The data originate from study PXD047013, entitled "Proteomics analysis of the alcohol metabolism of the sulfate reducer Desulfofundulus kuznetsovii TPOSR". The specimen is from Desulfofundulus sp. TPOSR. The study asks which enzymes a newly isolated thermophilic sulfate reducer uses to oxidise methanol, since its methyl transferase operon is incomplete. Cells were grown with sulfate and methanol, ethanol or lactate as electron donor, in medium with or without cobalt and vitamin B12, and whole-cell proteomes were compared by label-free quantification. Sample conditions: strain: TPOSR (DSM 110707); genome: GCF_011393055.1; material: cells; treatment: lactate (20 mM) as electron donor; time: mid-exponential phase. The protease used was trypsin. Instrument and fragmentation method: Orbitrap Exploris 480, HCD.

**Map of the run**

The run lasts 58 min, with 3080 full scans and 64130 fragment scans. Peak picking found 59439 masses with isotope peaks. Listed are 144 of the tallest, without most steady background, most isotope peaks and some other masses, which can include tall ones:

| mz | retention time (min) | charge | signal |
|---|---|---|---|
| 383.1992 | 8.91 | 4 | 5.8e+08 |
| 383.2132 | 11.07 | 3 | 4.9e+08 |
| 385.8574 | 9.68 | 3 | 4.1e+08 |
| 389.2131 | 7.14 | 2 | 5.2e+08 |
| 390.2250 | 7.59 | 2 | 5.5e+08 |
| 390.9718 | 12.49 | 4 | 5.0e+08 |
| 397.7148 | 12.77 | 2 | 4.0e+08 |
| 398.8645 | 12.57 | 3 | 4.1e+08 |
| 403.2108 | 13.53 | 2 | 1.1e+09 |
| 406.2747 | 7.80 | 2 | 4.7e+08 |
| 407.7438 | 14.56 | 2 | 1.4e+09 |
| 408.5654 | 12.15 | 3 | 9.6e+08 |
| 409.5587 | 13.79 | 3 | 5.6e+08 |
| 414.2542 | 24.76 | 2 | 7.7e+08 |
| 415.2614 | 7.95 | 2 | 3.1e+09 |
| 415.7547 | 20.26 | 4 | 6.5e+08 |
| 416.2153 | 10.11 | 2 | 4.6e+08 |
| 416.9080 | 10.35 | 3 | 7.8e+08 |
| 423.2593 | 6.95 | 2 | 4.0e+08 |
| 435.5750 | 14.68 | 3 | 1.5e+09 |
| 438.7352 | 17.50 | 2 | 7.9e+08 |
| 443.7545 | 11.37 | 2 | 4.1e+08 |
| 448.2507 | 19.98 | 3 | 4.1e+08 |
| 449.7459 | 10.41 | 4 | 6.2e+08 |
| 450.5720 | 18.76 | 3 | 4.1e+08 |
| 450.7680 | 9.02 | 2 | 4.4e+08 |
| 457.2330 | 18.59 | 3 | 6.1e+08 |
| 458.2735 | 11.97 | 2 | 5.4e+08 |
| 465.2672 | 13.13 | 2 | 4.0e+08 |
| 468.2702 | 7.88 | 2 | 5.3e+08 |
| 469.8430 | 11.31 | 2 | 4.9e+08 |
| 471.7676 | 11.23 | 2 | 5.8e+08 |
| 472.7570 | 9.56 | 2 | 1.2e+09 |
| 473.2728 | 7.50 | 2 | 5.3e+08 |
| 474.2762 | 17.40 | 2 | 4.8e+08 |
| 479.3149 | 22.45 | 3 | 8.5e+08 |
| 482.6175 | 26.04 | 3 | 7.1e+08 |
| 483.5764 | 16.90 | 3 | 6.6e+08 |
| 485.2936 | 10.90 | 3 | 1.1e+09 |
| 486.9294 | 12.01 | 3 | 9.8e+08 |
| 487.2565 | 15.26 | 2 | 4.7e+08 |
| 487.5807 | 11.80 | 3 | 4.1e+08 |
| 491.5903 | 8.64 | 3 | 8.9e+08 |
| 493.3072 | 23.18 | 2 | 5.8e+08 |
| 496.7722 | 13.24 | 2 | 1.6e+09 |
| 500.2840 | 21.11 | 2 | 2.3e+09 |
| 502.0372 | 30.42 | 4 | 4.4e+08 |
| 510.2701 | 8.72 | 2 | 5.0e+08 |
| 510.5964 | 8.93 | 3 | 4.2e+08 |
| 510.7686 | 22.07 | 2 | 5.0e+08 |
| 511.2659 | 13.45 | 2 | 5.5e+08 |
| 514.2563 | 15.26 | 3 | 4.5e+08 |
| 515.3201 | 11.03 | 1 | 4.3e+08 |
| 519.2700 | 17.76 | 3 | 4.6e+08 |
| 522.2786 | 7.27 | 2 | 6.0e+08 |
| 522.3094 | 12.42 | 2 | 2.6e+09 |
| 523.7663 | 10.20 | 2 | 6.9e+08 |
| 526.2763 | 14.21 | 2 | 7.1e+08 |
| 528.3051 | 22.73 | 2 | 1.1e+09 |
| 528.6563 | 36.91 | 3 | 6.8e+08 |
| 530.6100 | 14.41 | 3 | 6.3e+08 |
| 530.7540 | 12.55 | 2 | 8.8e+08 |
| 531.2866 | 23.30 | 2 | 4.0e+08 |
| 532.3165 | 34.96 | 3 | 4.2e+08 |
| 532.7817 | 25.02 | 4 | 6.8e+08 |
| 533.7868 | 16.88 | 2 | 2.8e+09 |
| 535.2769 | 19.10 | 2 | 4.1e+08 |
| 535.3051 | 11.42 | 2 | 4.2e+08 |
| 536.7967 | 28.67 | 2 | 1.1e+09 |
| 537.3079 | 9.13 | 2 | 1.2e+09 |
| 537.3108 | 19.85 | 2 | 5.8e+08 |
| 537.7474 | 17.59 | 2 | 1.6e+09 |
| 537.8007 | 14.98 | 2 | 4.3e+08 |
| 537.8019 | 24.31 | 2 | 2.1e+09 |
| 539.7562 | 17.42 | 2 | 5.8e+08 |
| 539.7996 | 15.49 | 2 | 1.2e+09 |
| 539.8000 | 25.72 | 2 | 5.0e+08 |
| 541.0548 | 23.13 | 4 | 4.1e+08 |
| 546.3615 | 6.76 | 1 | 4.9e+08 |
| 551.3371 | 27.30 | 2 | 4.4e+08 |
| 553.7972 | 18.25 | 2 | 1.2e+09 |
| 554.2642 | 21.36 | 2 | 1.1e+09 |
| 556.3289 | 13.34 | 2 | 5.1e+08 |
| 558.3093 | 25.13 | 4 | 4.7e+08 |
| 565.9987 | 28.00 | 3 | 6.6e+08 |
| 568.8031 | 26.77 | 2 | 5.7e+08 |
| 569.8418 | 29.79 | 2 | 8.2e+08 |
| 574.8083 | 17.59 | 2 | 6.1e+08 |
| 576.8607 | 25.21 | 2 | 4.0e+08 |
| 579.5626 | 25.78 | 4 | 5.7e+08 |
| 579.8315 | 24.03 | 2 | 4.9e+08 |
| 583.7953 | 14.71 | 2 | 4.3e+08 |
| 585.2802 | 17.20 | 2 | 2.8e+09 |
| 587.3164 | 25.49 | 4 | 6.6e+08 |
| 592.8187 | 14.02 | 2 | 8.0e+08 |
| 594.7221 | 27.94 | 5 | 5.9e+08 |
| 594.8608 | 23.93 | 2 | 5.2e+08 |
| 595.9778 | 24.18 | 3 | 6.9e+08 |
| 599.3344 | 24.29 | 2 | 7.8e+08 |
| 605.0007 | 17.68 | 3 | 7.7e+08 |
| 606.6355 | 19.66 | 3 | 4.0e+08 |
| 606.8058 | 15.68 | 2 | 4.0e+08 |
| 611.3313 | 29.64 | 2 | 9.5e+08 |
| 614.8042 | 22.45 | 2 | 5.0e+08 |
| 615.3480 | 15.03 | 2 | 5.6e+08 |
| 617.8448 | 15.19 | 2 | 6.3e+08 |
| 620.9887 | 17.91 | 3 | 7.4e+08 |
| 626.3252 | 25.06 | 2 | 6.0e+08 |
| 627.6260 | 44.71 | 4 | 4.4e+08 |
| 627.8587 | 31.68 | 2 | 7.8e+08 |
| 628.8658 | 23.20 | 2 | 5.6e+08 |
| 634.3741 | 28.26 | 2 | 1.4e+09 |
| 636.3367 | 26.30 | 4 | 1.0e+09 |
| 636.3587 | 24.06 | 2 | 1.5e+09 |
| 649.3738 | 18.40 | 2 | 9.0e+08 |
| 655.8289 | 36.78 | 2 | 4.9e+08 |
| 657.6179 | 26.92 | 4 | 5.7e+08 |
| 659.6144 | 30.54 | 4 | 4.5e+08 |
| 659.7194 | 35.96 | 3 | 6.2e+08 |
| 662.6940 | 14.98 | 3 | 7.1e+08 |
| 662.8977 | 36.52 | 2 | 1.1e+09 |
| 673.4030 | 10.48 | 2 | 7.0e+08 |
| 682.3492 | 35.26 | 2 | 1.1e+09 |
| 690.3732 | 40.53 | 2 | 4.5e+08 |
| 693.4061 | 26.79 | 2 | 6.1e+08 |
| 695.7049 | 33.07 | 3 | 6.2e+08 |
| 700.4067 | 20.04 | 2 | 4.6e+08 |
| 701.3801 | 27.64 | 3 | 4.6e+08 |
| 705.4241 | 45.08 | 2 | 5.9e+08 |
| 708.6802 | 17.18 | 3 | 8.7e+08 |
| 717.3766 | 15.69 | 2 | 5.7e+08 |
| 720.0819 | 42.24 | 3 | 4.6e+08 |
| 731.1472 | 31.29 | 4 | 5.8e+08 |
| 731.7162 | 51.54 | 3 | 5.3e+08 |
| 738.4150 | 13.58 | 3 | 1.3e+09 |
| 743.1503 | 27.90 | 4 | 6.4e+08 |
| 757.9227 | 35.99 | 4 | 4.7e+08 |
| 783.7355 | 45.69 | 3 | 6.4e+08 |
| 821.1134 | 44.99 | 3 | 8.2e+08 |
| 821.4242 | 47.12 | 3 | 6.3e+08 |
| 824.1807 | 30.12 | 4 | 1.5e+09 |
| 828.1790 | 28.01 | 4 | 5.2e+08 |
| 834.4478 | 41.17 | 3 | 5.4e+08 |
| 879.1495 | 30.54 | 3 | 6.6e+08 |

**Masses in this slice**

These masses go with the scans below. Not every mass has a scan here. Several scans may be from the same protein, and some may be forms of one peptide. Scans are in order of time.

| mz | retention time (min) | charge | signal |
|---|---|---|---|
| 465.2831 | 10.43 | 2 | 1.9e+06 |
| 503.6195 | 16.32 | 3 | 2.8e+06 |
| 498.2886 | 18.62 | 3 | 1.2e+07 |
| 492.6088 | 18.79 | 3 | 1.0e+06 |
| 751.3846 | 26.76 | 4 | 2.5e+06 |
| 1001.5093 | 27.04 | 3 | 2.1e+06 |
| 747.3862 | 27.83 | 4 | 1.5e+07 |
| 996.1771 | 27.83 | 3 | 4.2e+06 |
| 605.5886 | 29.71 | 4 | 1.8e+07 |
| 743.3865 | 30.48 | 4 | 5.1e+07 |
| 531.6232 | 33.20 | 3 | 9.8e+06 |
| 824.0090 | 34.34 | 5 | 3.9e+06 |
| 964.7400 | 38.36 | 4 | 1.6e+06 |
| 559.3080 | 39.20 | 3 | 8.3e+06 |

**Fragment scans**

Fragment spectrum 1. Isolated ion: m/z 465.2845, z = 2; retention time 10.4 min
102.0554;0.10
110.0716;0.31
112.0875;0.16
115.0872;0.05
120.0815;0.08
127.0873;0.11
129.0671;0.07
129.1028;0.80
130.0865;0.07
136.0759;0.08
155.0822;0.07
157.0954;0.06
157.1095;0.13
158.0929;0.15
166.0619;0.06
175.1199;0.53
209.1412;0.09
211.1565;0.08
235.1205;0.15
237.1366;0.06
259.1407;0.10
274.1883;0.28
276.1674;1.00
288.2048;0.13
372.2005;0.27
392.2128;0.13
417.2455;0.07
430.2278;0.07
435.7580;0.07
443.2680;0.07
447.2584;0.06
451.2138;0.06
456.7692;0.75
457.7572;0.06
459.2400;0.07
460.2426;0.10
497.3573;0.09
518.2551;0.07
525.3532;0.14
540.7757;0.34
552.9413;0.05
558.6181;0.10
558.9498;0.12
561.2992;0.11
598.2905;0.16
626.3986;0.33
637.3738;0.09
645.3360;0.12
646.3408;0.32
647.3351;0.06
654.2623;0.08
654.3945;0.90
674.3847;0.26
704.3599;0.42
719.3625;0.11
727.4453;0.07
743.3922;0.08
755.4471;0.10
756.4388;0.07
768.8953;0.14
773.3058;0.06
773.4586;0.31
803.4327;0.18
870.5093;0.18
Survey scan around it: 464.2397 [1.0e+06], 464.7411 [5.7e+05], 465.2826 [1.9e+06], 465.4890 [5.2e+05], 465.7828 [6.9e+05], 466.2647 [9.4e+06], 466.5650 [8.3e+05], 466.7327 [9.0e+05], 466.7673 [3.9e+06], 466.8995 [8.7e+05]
Potential peptides: {"RVIGVETR": "99%"}
Assignments: 175.12 [y1], 276.17 [y2], 561.30 [y5], 674.38 [y6], 773.46 [y7], 525.35 [b5], 654.39 [b6], 755.45 [b7], 157.11 [y1-H2O], 158.09 [y1-NH3], 259.14 [y2-NH3], 637.37 [b6-NH3], 497.36 [a5], 626.40 [a6], 727.45 [a7], 456.77 [p-NH3++], 102.06 [imm E], 112.09 [imm R-NH3]

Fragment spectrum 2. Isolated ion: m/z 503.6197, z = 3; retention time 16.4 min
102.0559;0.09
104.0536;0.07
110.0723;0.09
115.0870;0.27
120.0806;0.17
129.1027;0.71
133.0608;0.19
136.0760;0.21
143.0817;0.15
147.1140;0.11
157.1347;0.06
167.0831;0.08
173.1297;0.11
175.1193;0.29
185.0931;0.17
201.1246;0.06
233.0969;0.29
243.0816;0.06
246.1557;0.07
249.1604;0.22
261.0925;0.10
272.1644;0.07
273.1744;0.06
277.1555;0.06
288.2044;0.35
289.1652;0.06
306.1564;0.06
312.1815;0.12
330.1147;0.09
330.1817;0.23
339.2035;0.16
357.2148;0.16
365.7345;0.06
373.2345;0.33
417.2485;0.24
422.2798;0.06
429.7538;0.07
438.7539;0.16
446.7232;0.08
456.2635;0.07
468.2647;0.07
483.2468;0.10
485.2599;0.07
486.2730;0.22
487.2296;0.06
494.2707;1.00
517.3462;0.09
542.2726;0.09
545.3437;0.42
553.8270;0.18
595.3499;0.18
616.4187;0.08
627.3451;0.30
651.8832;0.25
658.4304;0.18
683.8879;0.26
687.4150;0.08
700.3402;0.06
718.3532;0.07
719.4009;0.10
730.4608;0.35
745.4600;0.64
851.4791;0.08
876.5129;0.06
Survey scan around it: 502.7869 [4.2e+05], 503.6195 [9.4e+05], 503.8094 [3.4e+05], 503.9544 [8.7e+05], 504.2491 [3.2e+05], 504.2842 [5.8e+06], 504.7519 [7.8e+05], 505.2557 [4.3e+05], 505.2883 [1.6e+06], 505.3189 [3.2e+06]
Potential peptides: {"AALM(+15.99)VRPVLTEHR": "99%"}
Assignments: 175.12 [y1], 312.18 [y2], 542.27 [y4], 851.48 [y7], 553.83 [y9++], 627.35 [y10++], 683.89 [y11++], 456.26 [y11+++], 719.40 [y12++], 143.08 [b2], 595.35 [y10-CH4SO++], 651.88 [y11-CH4SO++], 339.20 [b4-CH4SO], 115.09 [a2], 102.06 [imm E], 104.05 [imm M], 110.07 [imm H]
Probable second peptide in the scan: EMSLKEIR, charge 2, m/z 503.28; its peaks: 261.09 [b2], 288.20 [y2], 417.25 [y3], 545.34 [y4], 658.43 [y5], 745.46 [y6]

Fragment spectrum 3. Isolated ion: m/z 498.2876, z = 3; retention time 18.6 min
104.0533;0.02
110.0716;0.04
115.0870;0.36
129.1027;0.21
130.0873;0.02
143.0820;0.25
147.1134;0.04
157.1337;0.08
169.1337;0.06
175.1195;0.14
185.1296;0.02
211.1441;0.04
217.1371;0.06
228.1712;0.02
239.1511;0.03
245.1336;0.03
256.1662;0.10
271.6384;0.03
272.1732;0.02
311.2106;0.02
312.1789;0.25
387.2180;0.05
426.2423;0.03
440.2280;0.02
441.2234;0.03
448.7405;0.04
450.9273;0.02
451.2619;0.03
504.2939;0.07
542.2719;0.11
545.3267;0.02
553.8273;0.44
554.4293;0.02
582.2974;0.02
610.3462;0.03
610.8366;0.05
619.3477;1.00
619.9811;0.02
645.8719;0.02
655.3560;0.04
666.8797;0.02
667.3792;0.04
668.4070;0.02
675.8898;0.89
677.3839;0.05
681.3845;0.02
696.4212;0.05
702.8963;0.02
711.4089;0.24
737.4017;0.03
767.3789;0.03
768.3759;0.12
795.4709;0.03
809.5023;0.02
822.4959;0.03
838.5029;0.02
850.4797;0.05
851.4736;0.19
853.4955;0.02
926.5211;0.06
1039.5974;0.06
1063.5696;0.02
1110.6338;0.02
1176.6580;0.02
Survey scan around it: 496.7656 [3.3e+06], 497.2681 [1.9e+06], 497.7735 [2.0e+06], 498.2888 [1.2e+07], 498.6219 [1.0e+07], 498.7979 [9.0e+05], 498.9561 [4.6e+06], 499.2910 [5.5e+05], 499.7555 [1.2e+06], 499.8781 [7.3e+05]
Compared with scan 2, the neutral mass is about 16.00 Da lighter. The peaks in common include that scan's b2, y1, y2, y4, y7 and y9++. Shifted by that mass, divided by the ion's charge: that scan's y10++ to 619.35, y11++ to 675.89, y11+++ to 450.93, y12++ to 711.41.
Potential peptides: {"AALMVRPVLTEHR": "99%"}
Assignments: 175.12 [y1], 312.18 [y2], 441.22 [y3], 542.27 [y4], 271.64 [y4++], 655.36 [y5], 851.47 [y7], 426.24 [y7++], 504.29 [y8++], 553.83 [y9++], 619.35 [y10++], 675.89 [y11++], 450.93 [y11+++], 711.41 [y12++], 143.08 [b2], 256.17 [b3], 838.50 [b8], 737.40 [y6-NH3], 610.35 [y10-H2O++], 610.84 [y10-NH3++], 666.88 [y11-H2O++], 667.38 [y11-NH3++], 702.90 [y12-NH3++], 115.09 [a2], 228.17 [a3], 157.13 [AL-CO internal], 185.13 [AL internal], 217.14 [LM-CO internal], 245.13 [LM internal], 387.22 [MVR internal], 104.05 [imm M], 110.07 [imm H], 451.26 [y11+++ isotope]

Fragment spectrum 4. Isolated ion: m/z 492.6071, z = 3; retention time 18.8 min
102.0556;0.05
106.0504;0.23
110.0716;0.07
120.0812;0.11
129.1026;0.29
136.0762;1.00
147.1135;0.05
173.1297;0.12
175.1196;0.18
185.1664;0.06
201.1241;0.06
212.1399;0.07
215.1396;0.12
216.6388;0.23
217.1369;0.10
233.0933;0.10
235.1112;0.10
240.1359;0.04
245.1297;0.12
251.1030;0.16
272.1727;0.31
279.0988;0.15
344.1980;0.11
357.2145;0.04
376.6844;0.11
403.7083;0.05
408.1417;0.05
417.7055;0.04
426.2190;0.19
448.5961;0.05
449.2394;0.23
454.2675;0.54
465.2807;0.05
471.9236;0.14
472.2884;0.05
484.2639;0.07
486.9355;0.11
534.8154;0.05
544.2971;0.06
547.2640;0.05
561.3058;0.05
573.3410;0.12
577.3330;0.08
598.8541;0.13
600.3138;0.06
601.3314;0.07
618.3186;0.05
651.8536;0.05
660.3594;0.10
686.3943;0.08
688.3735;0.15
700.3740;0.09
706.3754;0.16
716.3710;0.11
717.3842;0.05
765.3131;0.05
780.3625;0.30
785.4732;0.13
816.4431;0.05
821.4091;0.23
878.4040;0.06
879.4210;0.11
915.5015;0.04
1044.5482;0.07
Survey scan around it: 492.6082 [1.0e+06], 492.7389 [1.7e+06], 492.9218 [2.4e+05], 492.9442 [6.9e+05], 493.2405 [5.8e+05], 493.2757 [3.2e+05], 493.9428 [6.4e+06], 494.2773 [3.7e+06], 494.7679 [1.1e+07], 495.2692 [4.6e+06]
Potential peptides: {"DFQRVIGVETRR": "60%"}
Assignments: 175.12 [y1], 216.64 [y3++], 561.31 [y4], 465.28 [y8++], 454.27 [y11+++], 547.26 [b4], 816.44 [b7], 915.50 [b8], 1044.55 [b9], 700.37 [y6-NH3], 534.82 [y9-NH3++], 598.85 [y10-NH3++], 235.11 [a2], 486.94 [p-NH3+++], 102.06 [imm E], 120.08 [imm F]

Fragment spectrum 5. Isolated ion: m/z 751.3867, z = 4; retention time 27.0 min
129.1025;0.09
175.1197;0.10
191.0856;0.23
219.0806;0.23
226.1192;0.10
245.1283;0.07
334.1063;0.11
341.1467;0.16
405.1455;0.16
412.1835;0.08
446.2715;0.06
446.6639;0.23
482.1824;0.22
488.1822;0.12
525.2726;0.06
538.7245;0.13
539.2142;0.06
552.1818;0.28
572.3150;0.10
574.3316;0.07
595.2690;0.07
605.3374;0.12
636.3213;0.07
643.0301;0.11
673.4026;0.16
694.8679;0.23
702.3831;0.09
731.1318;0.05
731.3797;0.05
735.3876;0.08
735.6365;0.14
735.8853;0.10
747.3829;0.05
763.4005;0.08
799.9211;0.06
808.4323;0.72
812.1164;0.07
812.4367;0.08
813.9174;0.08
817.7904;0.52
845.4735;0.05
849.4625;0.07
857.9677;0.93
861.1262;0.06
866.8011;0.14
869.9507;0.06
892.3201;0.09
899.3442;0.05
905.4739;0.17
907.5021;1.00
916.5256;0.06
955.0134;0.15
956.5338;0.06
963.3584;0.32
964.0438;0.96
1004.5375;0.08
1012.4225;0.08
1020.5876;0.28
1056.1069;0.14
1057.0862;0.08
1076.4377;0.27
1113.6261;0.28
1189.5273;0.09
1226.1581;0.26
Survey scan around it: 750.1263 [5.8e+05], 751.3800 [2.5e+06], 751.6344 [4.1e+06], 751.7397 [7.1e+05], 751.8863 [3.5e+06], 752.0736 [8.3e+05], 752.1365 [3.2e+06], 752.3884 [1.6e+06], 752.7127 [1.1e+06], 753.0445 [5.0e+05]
Potential peptides: {"M(+15.99)AGEM(+15.99)PQDAIIVVNLSGRGDKDVQTVAR": "99%"}
Assignments: 175.12 [y1], 446.27 [y4], 574.33 [y5], 673.40 [y6], 916.53 [y8], 694.87 [y13++], 808.43 [y15++], 857.97 [y16++], 572.32 [y16+++], 907.50 [y17++], 605.34 [y17+++], 964.04 [y18++], 643.03 [y18+++], 1020.59 [y19++], 1056.11 [y20++], 1113.63 [y21++], 817.79 [y23+++], 866.80 [y24+++], 219.08 [b2], 405.15 [b4], 552.18 [b5], 892.32 [b8], 963.36 [b9], 1076.44 [b10], 1189.53 [b11], 799.92 [y15-NH3++], 341.15 [b4-CH4SO], 488.18 [b5-CH4SO], 191.09 [a2], 735.39 [p-CH4SO++++], 226.12 [PQ internal], 334.11 [GEM(+15.99) internal], 412.18 [PQDA internal], 525.27 [PQDAI internal], 735.64 [p-CH4SO++++ isotope], 735.89 [p-CH4SO++++ 2nd isotope]

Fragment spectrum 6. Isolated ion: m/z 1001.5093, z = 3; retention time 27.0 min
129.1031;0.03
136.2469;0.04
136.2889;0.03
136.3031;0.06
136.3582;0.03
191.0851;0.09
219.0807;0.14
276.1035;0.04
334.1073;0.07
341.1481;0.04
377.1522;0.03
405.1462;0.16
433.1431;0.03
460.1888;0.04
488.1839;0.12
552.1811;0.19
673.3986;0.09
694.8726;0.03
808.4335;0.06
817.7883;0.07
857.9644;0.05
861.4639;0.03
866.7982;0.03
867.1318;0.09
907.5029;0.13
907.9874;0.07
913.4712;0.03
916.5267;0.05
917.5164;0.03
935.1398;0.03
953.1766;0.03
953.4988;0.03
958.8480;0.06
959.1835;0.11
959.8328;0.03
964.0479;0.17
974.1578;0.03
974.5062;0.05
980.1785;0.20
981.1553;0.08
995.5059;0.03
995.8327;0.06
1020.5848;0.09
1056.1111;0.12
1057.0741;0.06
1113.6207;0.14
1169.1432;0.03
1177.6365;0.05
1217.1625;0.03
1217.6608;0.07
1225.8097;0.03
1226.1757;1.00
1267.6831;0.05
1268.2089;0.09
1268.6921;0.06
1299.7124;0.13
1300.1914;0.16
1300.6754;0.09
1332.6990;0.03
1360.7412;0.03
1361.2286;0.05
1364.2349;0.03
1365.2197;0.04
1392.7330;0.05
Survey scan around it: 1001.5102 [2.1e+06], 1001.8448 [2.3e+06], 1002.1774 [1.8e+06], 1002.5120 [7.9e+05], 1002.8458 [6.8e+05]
Same neutral mass as scan 5, in a different charge state and at about the same time. Recurring here: scan 5's y13++, y15++, y16++, y17++, y18++, y19++, y20++ and y21++.
Potential peptides: {"M(+15.99)AGEM(+15.99)PQDAIIVVNLSGRGDKDVQTVAR": "99%"}
Assignments: 673.40 [y6], 916.53 [y8], 694.87 [y13++], 808.43 [y15++], 857.96 [y16++], 907.50 [y17++], 964.05 [y18++], 1020.58 [y19++], 1056.11 [y20++], 1113.62 [y21++], 1177.64 [y22++], 1226.18 [y23++], 1299.71 [y24++], 1364.23 [y25++], 1392.73 [y26++], 219.08 [b2], 276.10 [b3], 405.15 [b4], 552.18 [b5], 1169.14 [y22-NH3++], 1217.16 [y23-H2O++], 1217.66 [y23-NH3++], 341.15 [b4-CH4SO], 488.18 [b5-CH4SO], 191.09 [a2], 377.15 [a4], 980.18 [p-CH4SO+++], 995.51 [p-H2O+++], 995.83 [p-NH3+++], 334.11 [GEM(+15.99) internal]

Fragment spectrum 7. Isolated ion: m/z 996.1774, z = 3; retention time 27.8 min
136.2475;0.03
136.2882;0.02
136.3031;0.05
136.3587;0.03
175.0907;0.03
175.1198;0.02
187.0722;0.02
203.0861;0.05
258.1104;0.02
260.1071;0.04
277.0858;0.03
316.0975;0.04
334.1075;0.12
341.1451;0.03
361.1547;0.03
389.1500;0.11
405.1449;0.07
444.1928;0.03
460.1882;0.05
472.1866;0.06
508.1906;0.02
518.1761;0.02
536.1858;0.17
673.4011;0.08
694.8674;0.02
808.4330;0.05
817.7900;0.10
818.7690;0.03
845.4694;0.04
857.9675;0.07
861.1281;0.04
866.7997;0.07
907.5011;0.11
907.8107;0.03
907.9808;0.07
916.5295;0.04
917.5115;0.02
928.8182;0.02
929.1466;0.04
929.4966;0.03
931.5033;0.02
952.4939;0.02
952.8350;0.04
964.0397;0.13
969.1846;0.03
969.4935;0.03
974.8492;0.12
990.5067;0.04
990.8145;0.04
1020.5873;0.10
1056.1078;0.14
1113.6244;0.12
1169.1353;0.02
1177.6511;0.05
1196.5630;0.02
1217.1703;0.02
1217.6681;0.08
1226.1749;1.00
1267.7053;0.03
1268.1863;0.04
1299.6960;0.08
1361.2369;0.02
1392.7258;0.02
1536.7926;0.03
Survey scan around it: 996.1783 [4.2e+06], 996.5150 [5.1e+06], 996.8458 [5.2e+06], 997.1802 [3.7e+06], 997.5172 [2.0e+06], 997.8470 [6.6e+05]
Compared with scan 6, the neutral mass is about 16.00 Da lighter. Recurring here: that scan's y18++, y19++, y20++, y21++, y22++, y23++, y24++ and y26++. Shifted by that mass: scan 6's b2 to 203.09, b3 to 260.11, b4 to 389.15, b5 to 536.19.
Potential peptides: {"MAGEM(+15.99)PQDAIIVVNLSGRGDKDVQTVAR": "99%"}
Assignments: 175.12 [y1], 673.40 [y6], 916.53 [y8], 694.87 [y13++], 808.43 [y15++], 857.97 [y16++], 907.50 [y17++], 964.04 [y18++], 1020.59 [y19++], 1056.11 [y20++], 1113.62 [y21++], 1177.65 [y22++], 1226.17 [y23++], 1299.70 [y24++], 1392.73 [y26++], 928.82 [y26+++], 952.49 [y27+++], 203.09 [b2], 260.11 [b3], 389.15 [b4], 536.19 [b5], 1169.14 [y22-NH3++], 1217.17 [y23-H2O++], 1217.67 [y23-NH3++], 472.19 [b5-CH4SO], 518.18 [b5-H2O], 969.49 [b19-H2O++], 175.09 [a2], 361.15 [a4], 508.19 [a5], 974.85 [p-CH4SO+++], 990.51 [p-NH3+++], 187.07 [GE internal], 258.11 [AGE internal], 277.09 [EM(+15.99) internal], 316.10 [GEM(+15.99)-H2O internal], 334.11 [GEM(+15.99) internal], 341.15 [PQD internal], 405.14 [AGEM(+15.99) internal], 929.15 [y26+++ isotope], 952.84 [y27+++ isotope]

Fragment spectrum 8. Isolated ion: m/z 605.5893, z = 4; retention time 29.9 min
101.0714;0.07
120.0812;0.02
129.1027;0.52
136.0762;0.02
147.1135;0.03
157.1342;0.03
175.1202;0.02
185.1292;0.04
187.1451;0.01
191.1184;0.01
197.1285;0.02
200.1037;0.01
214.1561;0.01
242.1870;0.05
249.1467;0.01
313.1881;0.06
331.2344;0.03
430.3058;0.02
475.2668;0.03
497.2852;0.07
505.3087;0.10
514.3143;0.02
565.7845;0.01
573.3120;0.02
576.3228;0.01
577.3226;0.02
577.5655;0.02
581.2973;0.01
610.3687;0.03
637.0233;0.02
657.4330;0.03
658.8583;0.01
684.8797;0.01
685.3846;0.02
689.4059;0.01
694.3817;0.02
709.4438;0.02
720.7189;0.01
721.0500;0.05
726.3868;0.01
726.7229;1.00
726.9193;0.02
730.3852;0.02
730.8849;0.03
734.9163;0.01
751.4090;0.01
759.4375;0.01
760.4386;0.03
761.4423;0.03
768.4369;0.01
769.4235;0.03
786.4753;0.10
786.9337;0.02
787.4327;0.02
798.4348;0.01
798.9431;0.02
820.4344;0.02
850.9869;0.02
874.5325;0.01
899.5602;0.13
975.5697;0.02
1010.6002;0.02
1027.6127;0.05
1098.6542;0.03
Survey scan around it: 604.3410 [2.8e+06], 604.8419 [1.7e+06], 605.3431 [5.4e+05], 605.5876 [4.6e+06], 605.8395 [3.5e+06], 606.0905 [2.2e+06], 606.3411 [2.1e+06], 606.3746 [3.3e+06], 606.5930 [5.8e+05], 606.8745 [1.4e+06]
Potential peptides: {"LKPGDRLPPERELAQLMNVSR": "99%"}
Assignments: 175.12 [y1], 475.27 [y4], 658.86 [y11++], 820.43 [y14++], 637.02 [y16+++], 694.38 [y18+++], 726.72 [y19+++], 769.42 [y20+++], 577.32 [y20++++], 242.19 [b2], 850.99 [b15++], 313.19 [LAQ internal], 101.07 [imm Q]

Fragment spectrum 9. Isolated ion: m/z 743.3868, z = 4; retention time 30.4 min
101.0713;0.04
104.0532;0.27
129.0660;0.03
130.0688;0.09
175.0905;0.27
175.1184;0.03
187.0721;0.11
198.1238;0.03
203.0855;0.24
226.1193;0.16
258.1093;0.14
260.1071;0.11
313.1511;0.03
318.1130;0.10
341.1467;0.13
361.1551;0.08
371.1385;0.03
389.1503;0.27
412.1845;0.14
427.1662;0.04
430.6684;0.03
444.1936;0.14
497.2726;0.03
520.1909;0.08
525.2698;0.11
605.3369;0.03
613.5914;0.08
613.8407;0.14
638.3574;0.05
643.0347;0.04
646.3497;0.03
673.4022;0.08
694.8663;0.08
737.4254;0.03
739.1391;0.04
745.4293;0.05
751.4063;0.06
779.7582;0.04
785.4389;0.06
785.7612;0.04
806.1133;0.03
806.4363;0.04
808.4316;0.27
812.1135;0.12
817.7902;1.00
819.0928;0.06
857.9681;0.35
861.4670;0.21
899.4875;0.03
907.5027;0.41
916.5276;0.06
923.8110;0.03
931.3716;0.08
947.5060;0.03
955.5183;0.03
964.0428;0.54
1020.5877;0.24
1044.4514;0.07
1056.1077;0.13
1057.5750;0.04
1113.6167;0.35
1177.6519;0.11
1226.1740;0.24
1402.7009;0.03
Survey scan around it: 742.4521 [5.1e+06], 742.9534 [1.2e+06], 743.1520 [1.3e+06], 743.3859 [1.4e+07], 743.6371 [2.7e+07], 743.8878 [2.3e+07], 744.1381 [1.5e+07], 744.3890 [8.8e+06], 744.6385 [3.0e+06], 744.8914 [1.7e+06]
Against scan 7, this peptide measures about 15.99 Da lighter. Shared peaks include scan 7's y16++, y17++, y18++, y19++, y20++, y21++, y22++ and y23++. Shifted by that mass: scan 7's b5 to 520.19.
Potential peptides: {"MAGEMPQDAIIVVNLSGRGDKDVQTVAR": "99%"}
Assignments: 175.12 [y1], 673.40 [y6], 916.53 [y8], 694.87 [y13++], 751.41 [y14++], 808.43 [y15++], 857.97 [y16++], 907.50 [y17++], 605.34 [y17+++], 964.04 [y18++], 643.03 [y18+++], 1020.59 [y19++], 1056.11 [y20++], 1113.62 [y21++], 1177.65 [y22++], 785.44 [y22+++], 1226.17 [y23++], 817.79 [y23+++], 861.47 [y24+++], 203.09 [b2], 260.11 [b3], 389.15 [b4], 520.19 [b5], 931.37 [b9], 1044.45 [b10], 613.84 [y11-H2O++], 371.14 [b4-H2O], 175.09 [a2], 361.16 [a4], 739.14 [p-NH3++++], 129.07 [AG internal], 187.07 [GE internal], 198.12 [PQ-CO internal], 226.12 [PQ internal], 258.11 [AGE internal], 318.11 [GEM internal], 341.15 [PQD internal], 412.18 [PQDA internal], 525.27 [PQDAI internal], 638.36 [PQDAII internal], 101.07 [imm Q], 104.05 [imm M]

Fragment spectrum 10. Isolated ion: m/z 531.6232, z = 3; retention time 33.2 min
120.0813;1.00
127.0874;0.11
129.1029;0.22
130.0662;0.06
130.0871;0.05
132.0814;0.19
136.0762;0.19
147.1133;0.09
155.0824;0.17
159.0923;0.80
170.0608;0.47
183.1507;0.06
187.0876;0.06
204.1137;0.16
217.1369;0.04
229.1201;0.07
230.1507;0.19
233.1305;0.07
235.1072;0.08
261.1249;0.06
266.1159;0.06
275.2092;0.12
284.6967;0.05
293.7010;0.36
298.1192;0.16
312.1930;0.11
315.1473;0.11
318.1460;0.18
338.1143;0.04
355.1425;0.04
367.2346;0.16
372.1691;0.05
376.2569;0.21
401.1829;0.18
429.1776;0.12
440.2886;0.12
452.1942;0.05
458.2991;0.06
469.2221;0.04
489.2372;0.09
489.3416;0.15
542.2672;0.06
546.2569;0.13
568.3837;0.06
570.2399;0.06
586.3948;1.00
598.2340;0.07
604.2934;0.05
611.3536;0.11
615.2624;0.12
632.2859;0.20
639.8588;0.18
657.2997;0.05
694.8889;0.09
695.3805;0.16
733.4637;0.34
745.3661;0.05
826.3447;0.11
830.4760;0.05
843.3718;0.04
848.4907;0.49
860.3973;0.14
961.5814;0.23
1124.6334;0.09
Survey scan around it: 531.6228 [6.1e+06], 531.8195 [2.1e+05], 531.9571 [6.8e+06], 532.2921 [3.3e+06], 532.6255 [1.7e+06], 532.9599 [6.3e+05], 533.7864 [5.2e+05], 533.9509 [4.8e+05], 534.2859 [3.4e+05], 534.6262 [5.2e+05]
Potential peptides: {"WQGPYLDFPLTKK": "99%"}
Assignments: 147.11 [y1], 275.21 [y2], 376.26 [y3], 489.34 [y4], 586.39 [y5], 293.70 [y5++], 733.46 [y6], 367.23 [y6++], 848.49 [y7], 961.58 [y8], 1124.63 [y9], 611.35 [y10++], 639.86 [y11++], 315.15 [b2], 372.17 [b3], 469.22 [b4], 632.29 [b5], 745.37 [b6], 860.40 [b7], 129.10 [y1-H2O], 130.09 [y1-NH3], 568.38 [y5-H2O], 284.70 [y5-H2O++], 830.48 [y7-H2O], 694.89 [y12-H2O++], 695.38 [y12-NH3++], 298.12 [b2-NH3], 355.14 [b3-NH3], 452.19 [b4-NH3], 615.26 [b5-NH3], 843.37 [b7-NH3], 604.29 [a5], 127.09 [GP-CO internal], 155.08 [GP internal], 229.12 [LD internal], 230.15 [TK internal], 233.13 [PY-CO internal], 261.12 [PY internal], 312.19 [PLT internal], 318.15 [GPY internal], 440.29 [PLTK internal], 489.24 [PYLD internal], 120.08 [imm F], 136.08 [imm Y], 159.09 [imm W]

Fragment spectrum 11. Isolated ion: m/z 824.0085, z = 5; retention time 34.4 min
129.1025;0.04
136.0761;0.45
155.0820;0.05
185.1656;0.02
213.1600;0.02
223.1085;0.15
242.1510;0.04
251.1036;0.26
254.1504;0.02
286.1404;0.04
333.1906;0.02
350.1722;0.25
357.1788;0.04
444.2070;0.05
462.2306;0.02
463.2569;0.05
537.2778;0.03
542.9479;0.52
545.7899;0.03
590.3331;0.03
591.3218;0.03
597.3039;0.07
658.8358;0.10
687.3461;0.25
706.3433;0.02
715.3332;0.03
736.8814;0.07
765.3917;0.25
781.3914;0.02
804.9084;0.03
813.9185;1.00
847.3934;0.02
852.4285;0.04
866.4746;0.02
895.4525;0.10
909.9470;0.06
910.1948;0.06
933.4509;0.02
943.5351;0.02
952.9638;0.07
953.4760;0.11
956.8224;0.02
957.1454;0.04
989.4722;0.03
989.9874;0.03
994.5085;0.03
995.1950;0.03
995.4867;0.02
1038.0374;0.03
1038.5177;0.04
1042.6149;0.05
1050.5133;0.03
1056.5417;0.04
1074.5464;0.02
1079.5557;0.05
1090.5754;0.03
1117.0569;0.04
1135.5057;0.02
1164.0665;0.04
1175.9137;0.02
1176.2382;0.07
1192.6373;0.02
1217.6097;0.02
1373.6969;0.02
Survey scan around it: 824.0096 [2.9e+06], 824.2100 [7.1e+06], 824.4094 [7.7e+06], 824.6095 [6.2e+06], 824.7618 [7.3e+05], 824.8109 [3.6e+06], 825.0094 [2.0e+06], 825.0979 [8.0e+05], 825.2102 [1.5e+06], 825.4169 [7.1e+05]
Potential peptides: {"SYVLQDEDGQINLAHSISAGLDYPGVGPEHSYLKETGR": "99%"}
Assignments: 333.19 [y3], 462.23 [y4], 590.33 [y5], 866.47 [y7], 1090.58 [y9], 545.79 [y9++], 658.84 [y11++], 1373.70 [y12], 687.35 [y12++], 736.88 [y13++], 765.39 [y14++], 813.92 [y15++], 542.95 [y15+++], 895.45 [y16++], 597.30 [y16+++], 952.96 [y17++], 1117.06 [y21++], 956.82 [y27+++], 994.51 [y28+++], 1175.91 [y33+++], 251.10 [b2], 350.17 [b3], 463.26 [b4], 591.32 [b5], 706.34 [b6], 1135.51 [b10], 1164.07 [b22++], 1176.24 [b33+++], 537.28 [y9-NH3++], 804.91 [y15-H2O++], 933.45 [b17-H2O++], 223.11 [a2], 155.08 [PG internal], 185.17 [VL-CO internal], 213.16 [VL internal], 242.15 [LQ internal], 254.15 [PGV internal], 286.14 [GLD internal], 357.18 [LQD internal], 136.08 [imm Y]

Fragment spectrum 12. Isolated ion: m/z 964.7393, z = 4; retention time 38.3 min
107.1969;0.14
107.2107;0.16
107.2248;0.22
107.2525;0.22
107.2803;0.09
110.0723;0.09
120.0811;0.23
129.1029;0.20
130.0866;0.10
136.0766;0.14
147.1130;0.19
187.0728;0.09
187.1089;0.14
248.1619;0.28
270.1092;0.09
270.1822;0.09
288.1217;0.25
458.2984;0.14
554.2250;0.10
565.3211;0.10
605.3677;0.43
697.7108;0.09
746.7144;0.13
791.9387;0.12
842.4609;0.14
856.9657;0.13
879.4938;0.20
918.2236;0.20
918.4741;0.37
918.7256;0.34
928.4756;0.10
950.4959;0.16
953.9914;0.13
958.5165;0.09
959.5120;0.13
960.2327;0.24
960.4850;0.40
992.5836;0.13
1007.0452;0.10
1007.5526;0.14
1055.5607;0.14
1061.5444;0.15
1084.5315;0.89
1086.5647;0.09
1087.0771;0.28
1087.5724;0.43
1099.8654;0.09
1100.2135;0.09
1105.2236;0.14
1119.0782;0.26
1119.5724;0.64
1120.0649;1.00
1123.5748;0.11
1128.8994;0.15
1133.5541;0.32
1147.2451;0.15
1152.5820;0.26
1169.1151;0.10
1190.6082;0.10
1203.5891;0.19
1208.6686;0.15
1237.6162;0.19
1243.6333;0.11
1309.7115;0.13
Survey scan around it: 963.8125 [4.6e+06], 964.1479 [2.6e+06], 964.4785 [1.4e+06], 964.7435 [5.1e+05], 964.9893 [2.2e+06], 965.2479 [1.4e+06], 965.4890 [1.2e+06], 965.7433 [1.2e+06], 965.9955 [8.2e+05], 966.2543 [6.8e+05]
Potential peptides: {"ADTIAAMGLTEQEYRDRLNSRWQGPYLDFPLTK": "90%"}
Assignments: 147.11 [y1], 248.16 [y2], 458.30 [y4], 605.37 [y5], 697.71 [y17+++], 1061.54 [y26+++], 1105.22 [y27+++], 1128.90 [y28+++], 1152.58 [y29+++], 918.22 [y31++++], 187.07 [b2], 288.12 [b3], 1084.53 [b28+++], 1133.55 [b29+++], 1203.59 [b31+++], 129.10 [y1-H2O], 130.09 [y1-NH3], 959.51 [y16-NH3++], 270.11 [b3-H2O], 960.23 [p-H2O++++], 960.49 [p-NH3++++], 120.08 [imm F], 136.08 [imm Y], 918.47 [y31++++ isotope], 918.73 [y31++++ 2nd isotope]

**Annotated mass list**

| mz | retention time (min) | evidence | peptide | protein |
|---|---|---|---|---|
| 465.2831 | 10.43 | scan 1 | RVIGVETR | trpB |
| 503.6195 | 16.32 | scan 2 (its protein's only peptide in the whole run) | AALM(+15.99)VRPVLTEHR | Uncharacterized protein (A0A1M6DIB4) (rests on one peptide) |
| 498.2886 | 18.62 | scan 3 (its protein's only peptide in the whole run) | AALMVRPVLTEHR | Uncharacterized protein (A0A1M6DIB4) (rests on one peptide) |
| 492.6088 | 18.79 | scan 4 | DFQRVIGVETRR (uncertain) | trpB, if the peptide is right |
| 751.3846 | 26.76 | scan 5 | M(+15.99)AGEM(+15.99)PQDAIIVVNLSGRGDKDVQTVAR | trpB |
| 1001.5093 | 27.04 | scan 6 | M(+15.99)AGEM(+15.99)PQDAIIVVNLSGRGDKDVQTVAR | trpB |
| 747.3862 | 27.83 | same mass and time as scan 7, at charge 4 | MAGEM(+15.99)PQDAIIVVNLSGRGDKDVQTVAR | trpB |
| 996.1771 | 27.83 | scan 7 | MAGEM(+15.99)PQDAIIVVNLSGRGDKDVQTVAR | trpB |
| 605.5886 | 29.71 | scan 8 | LKPGDRLPPERELAQLMNVSR | GntR family transcriptional regulator, transcriptional repressor for pyruvate dehydrogenase complex (A0A1M6CW18) |
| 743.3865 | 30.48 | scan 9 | MAGEMPQDAIIVVNLSGRGDKDVQTVAR | trpB |
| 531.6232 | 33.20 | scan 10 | WQGPYLDFPLTKK | N-terminal methylation site-containing protein (A0A1M6GGG8) |
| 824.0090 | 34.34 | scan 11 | SYVLQDEDGQINLAHSISAGLDYPGVGPEHSYLKETGR | trpB |
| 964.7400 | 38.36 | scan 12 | ADTIAAMGLTEQEYRDRLNSRWQGPYLDFPLTK | N-terminal methylation site-containing protein (A0A1M6GGG8) |
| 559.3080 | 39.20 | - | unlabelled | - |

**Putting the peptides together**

- Scans 1, 5, 6, 7, 9 and 11: 3 peptides of Tryptophan synthase beta chain (trpB, A0A1M6HGP1, Desulfofundulus thermosubterraneus). These scans cover residues 208-215, 286-323 and 363-390 of its 396 residues. Scan 4 may belong here too.
- Scans 10 and 12: 2 peptides of N-terminal methylation site-containing protein (SAMN02745219_01728, A0A1M6GGG8, Desulfofundulus thermosubterraneus). These scans cover residues 96-129 of its 193 residues.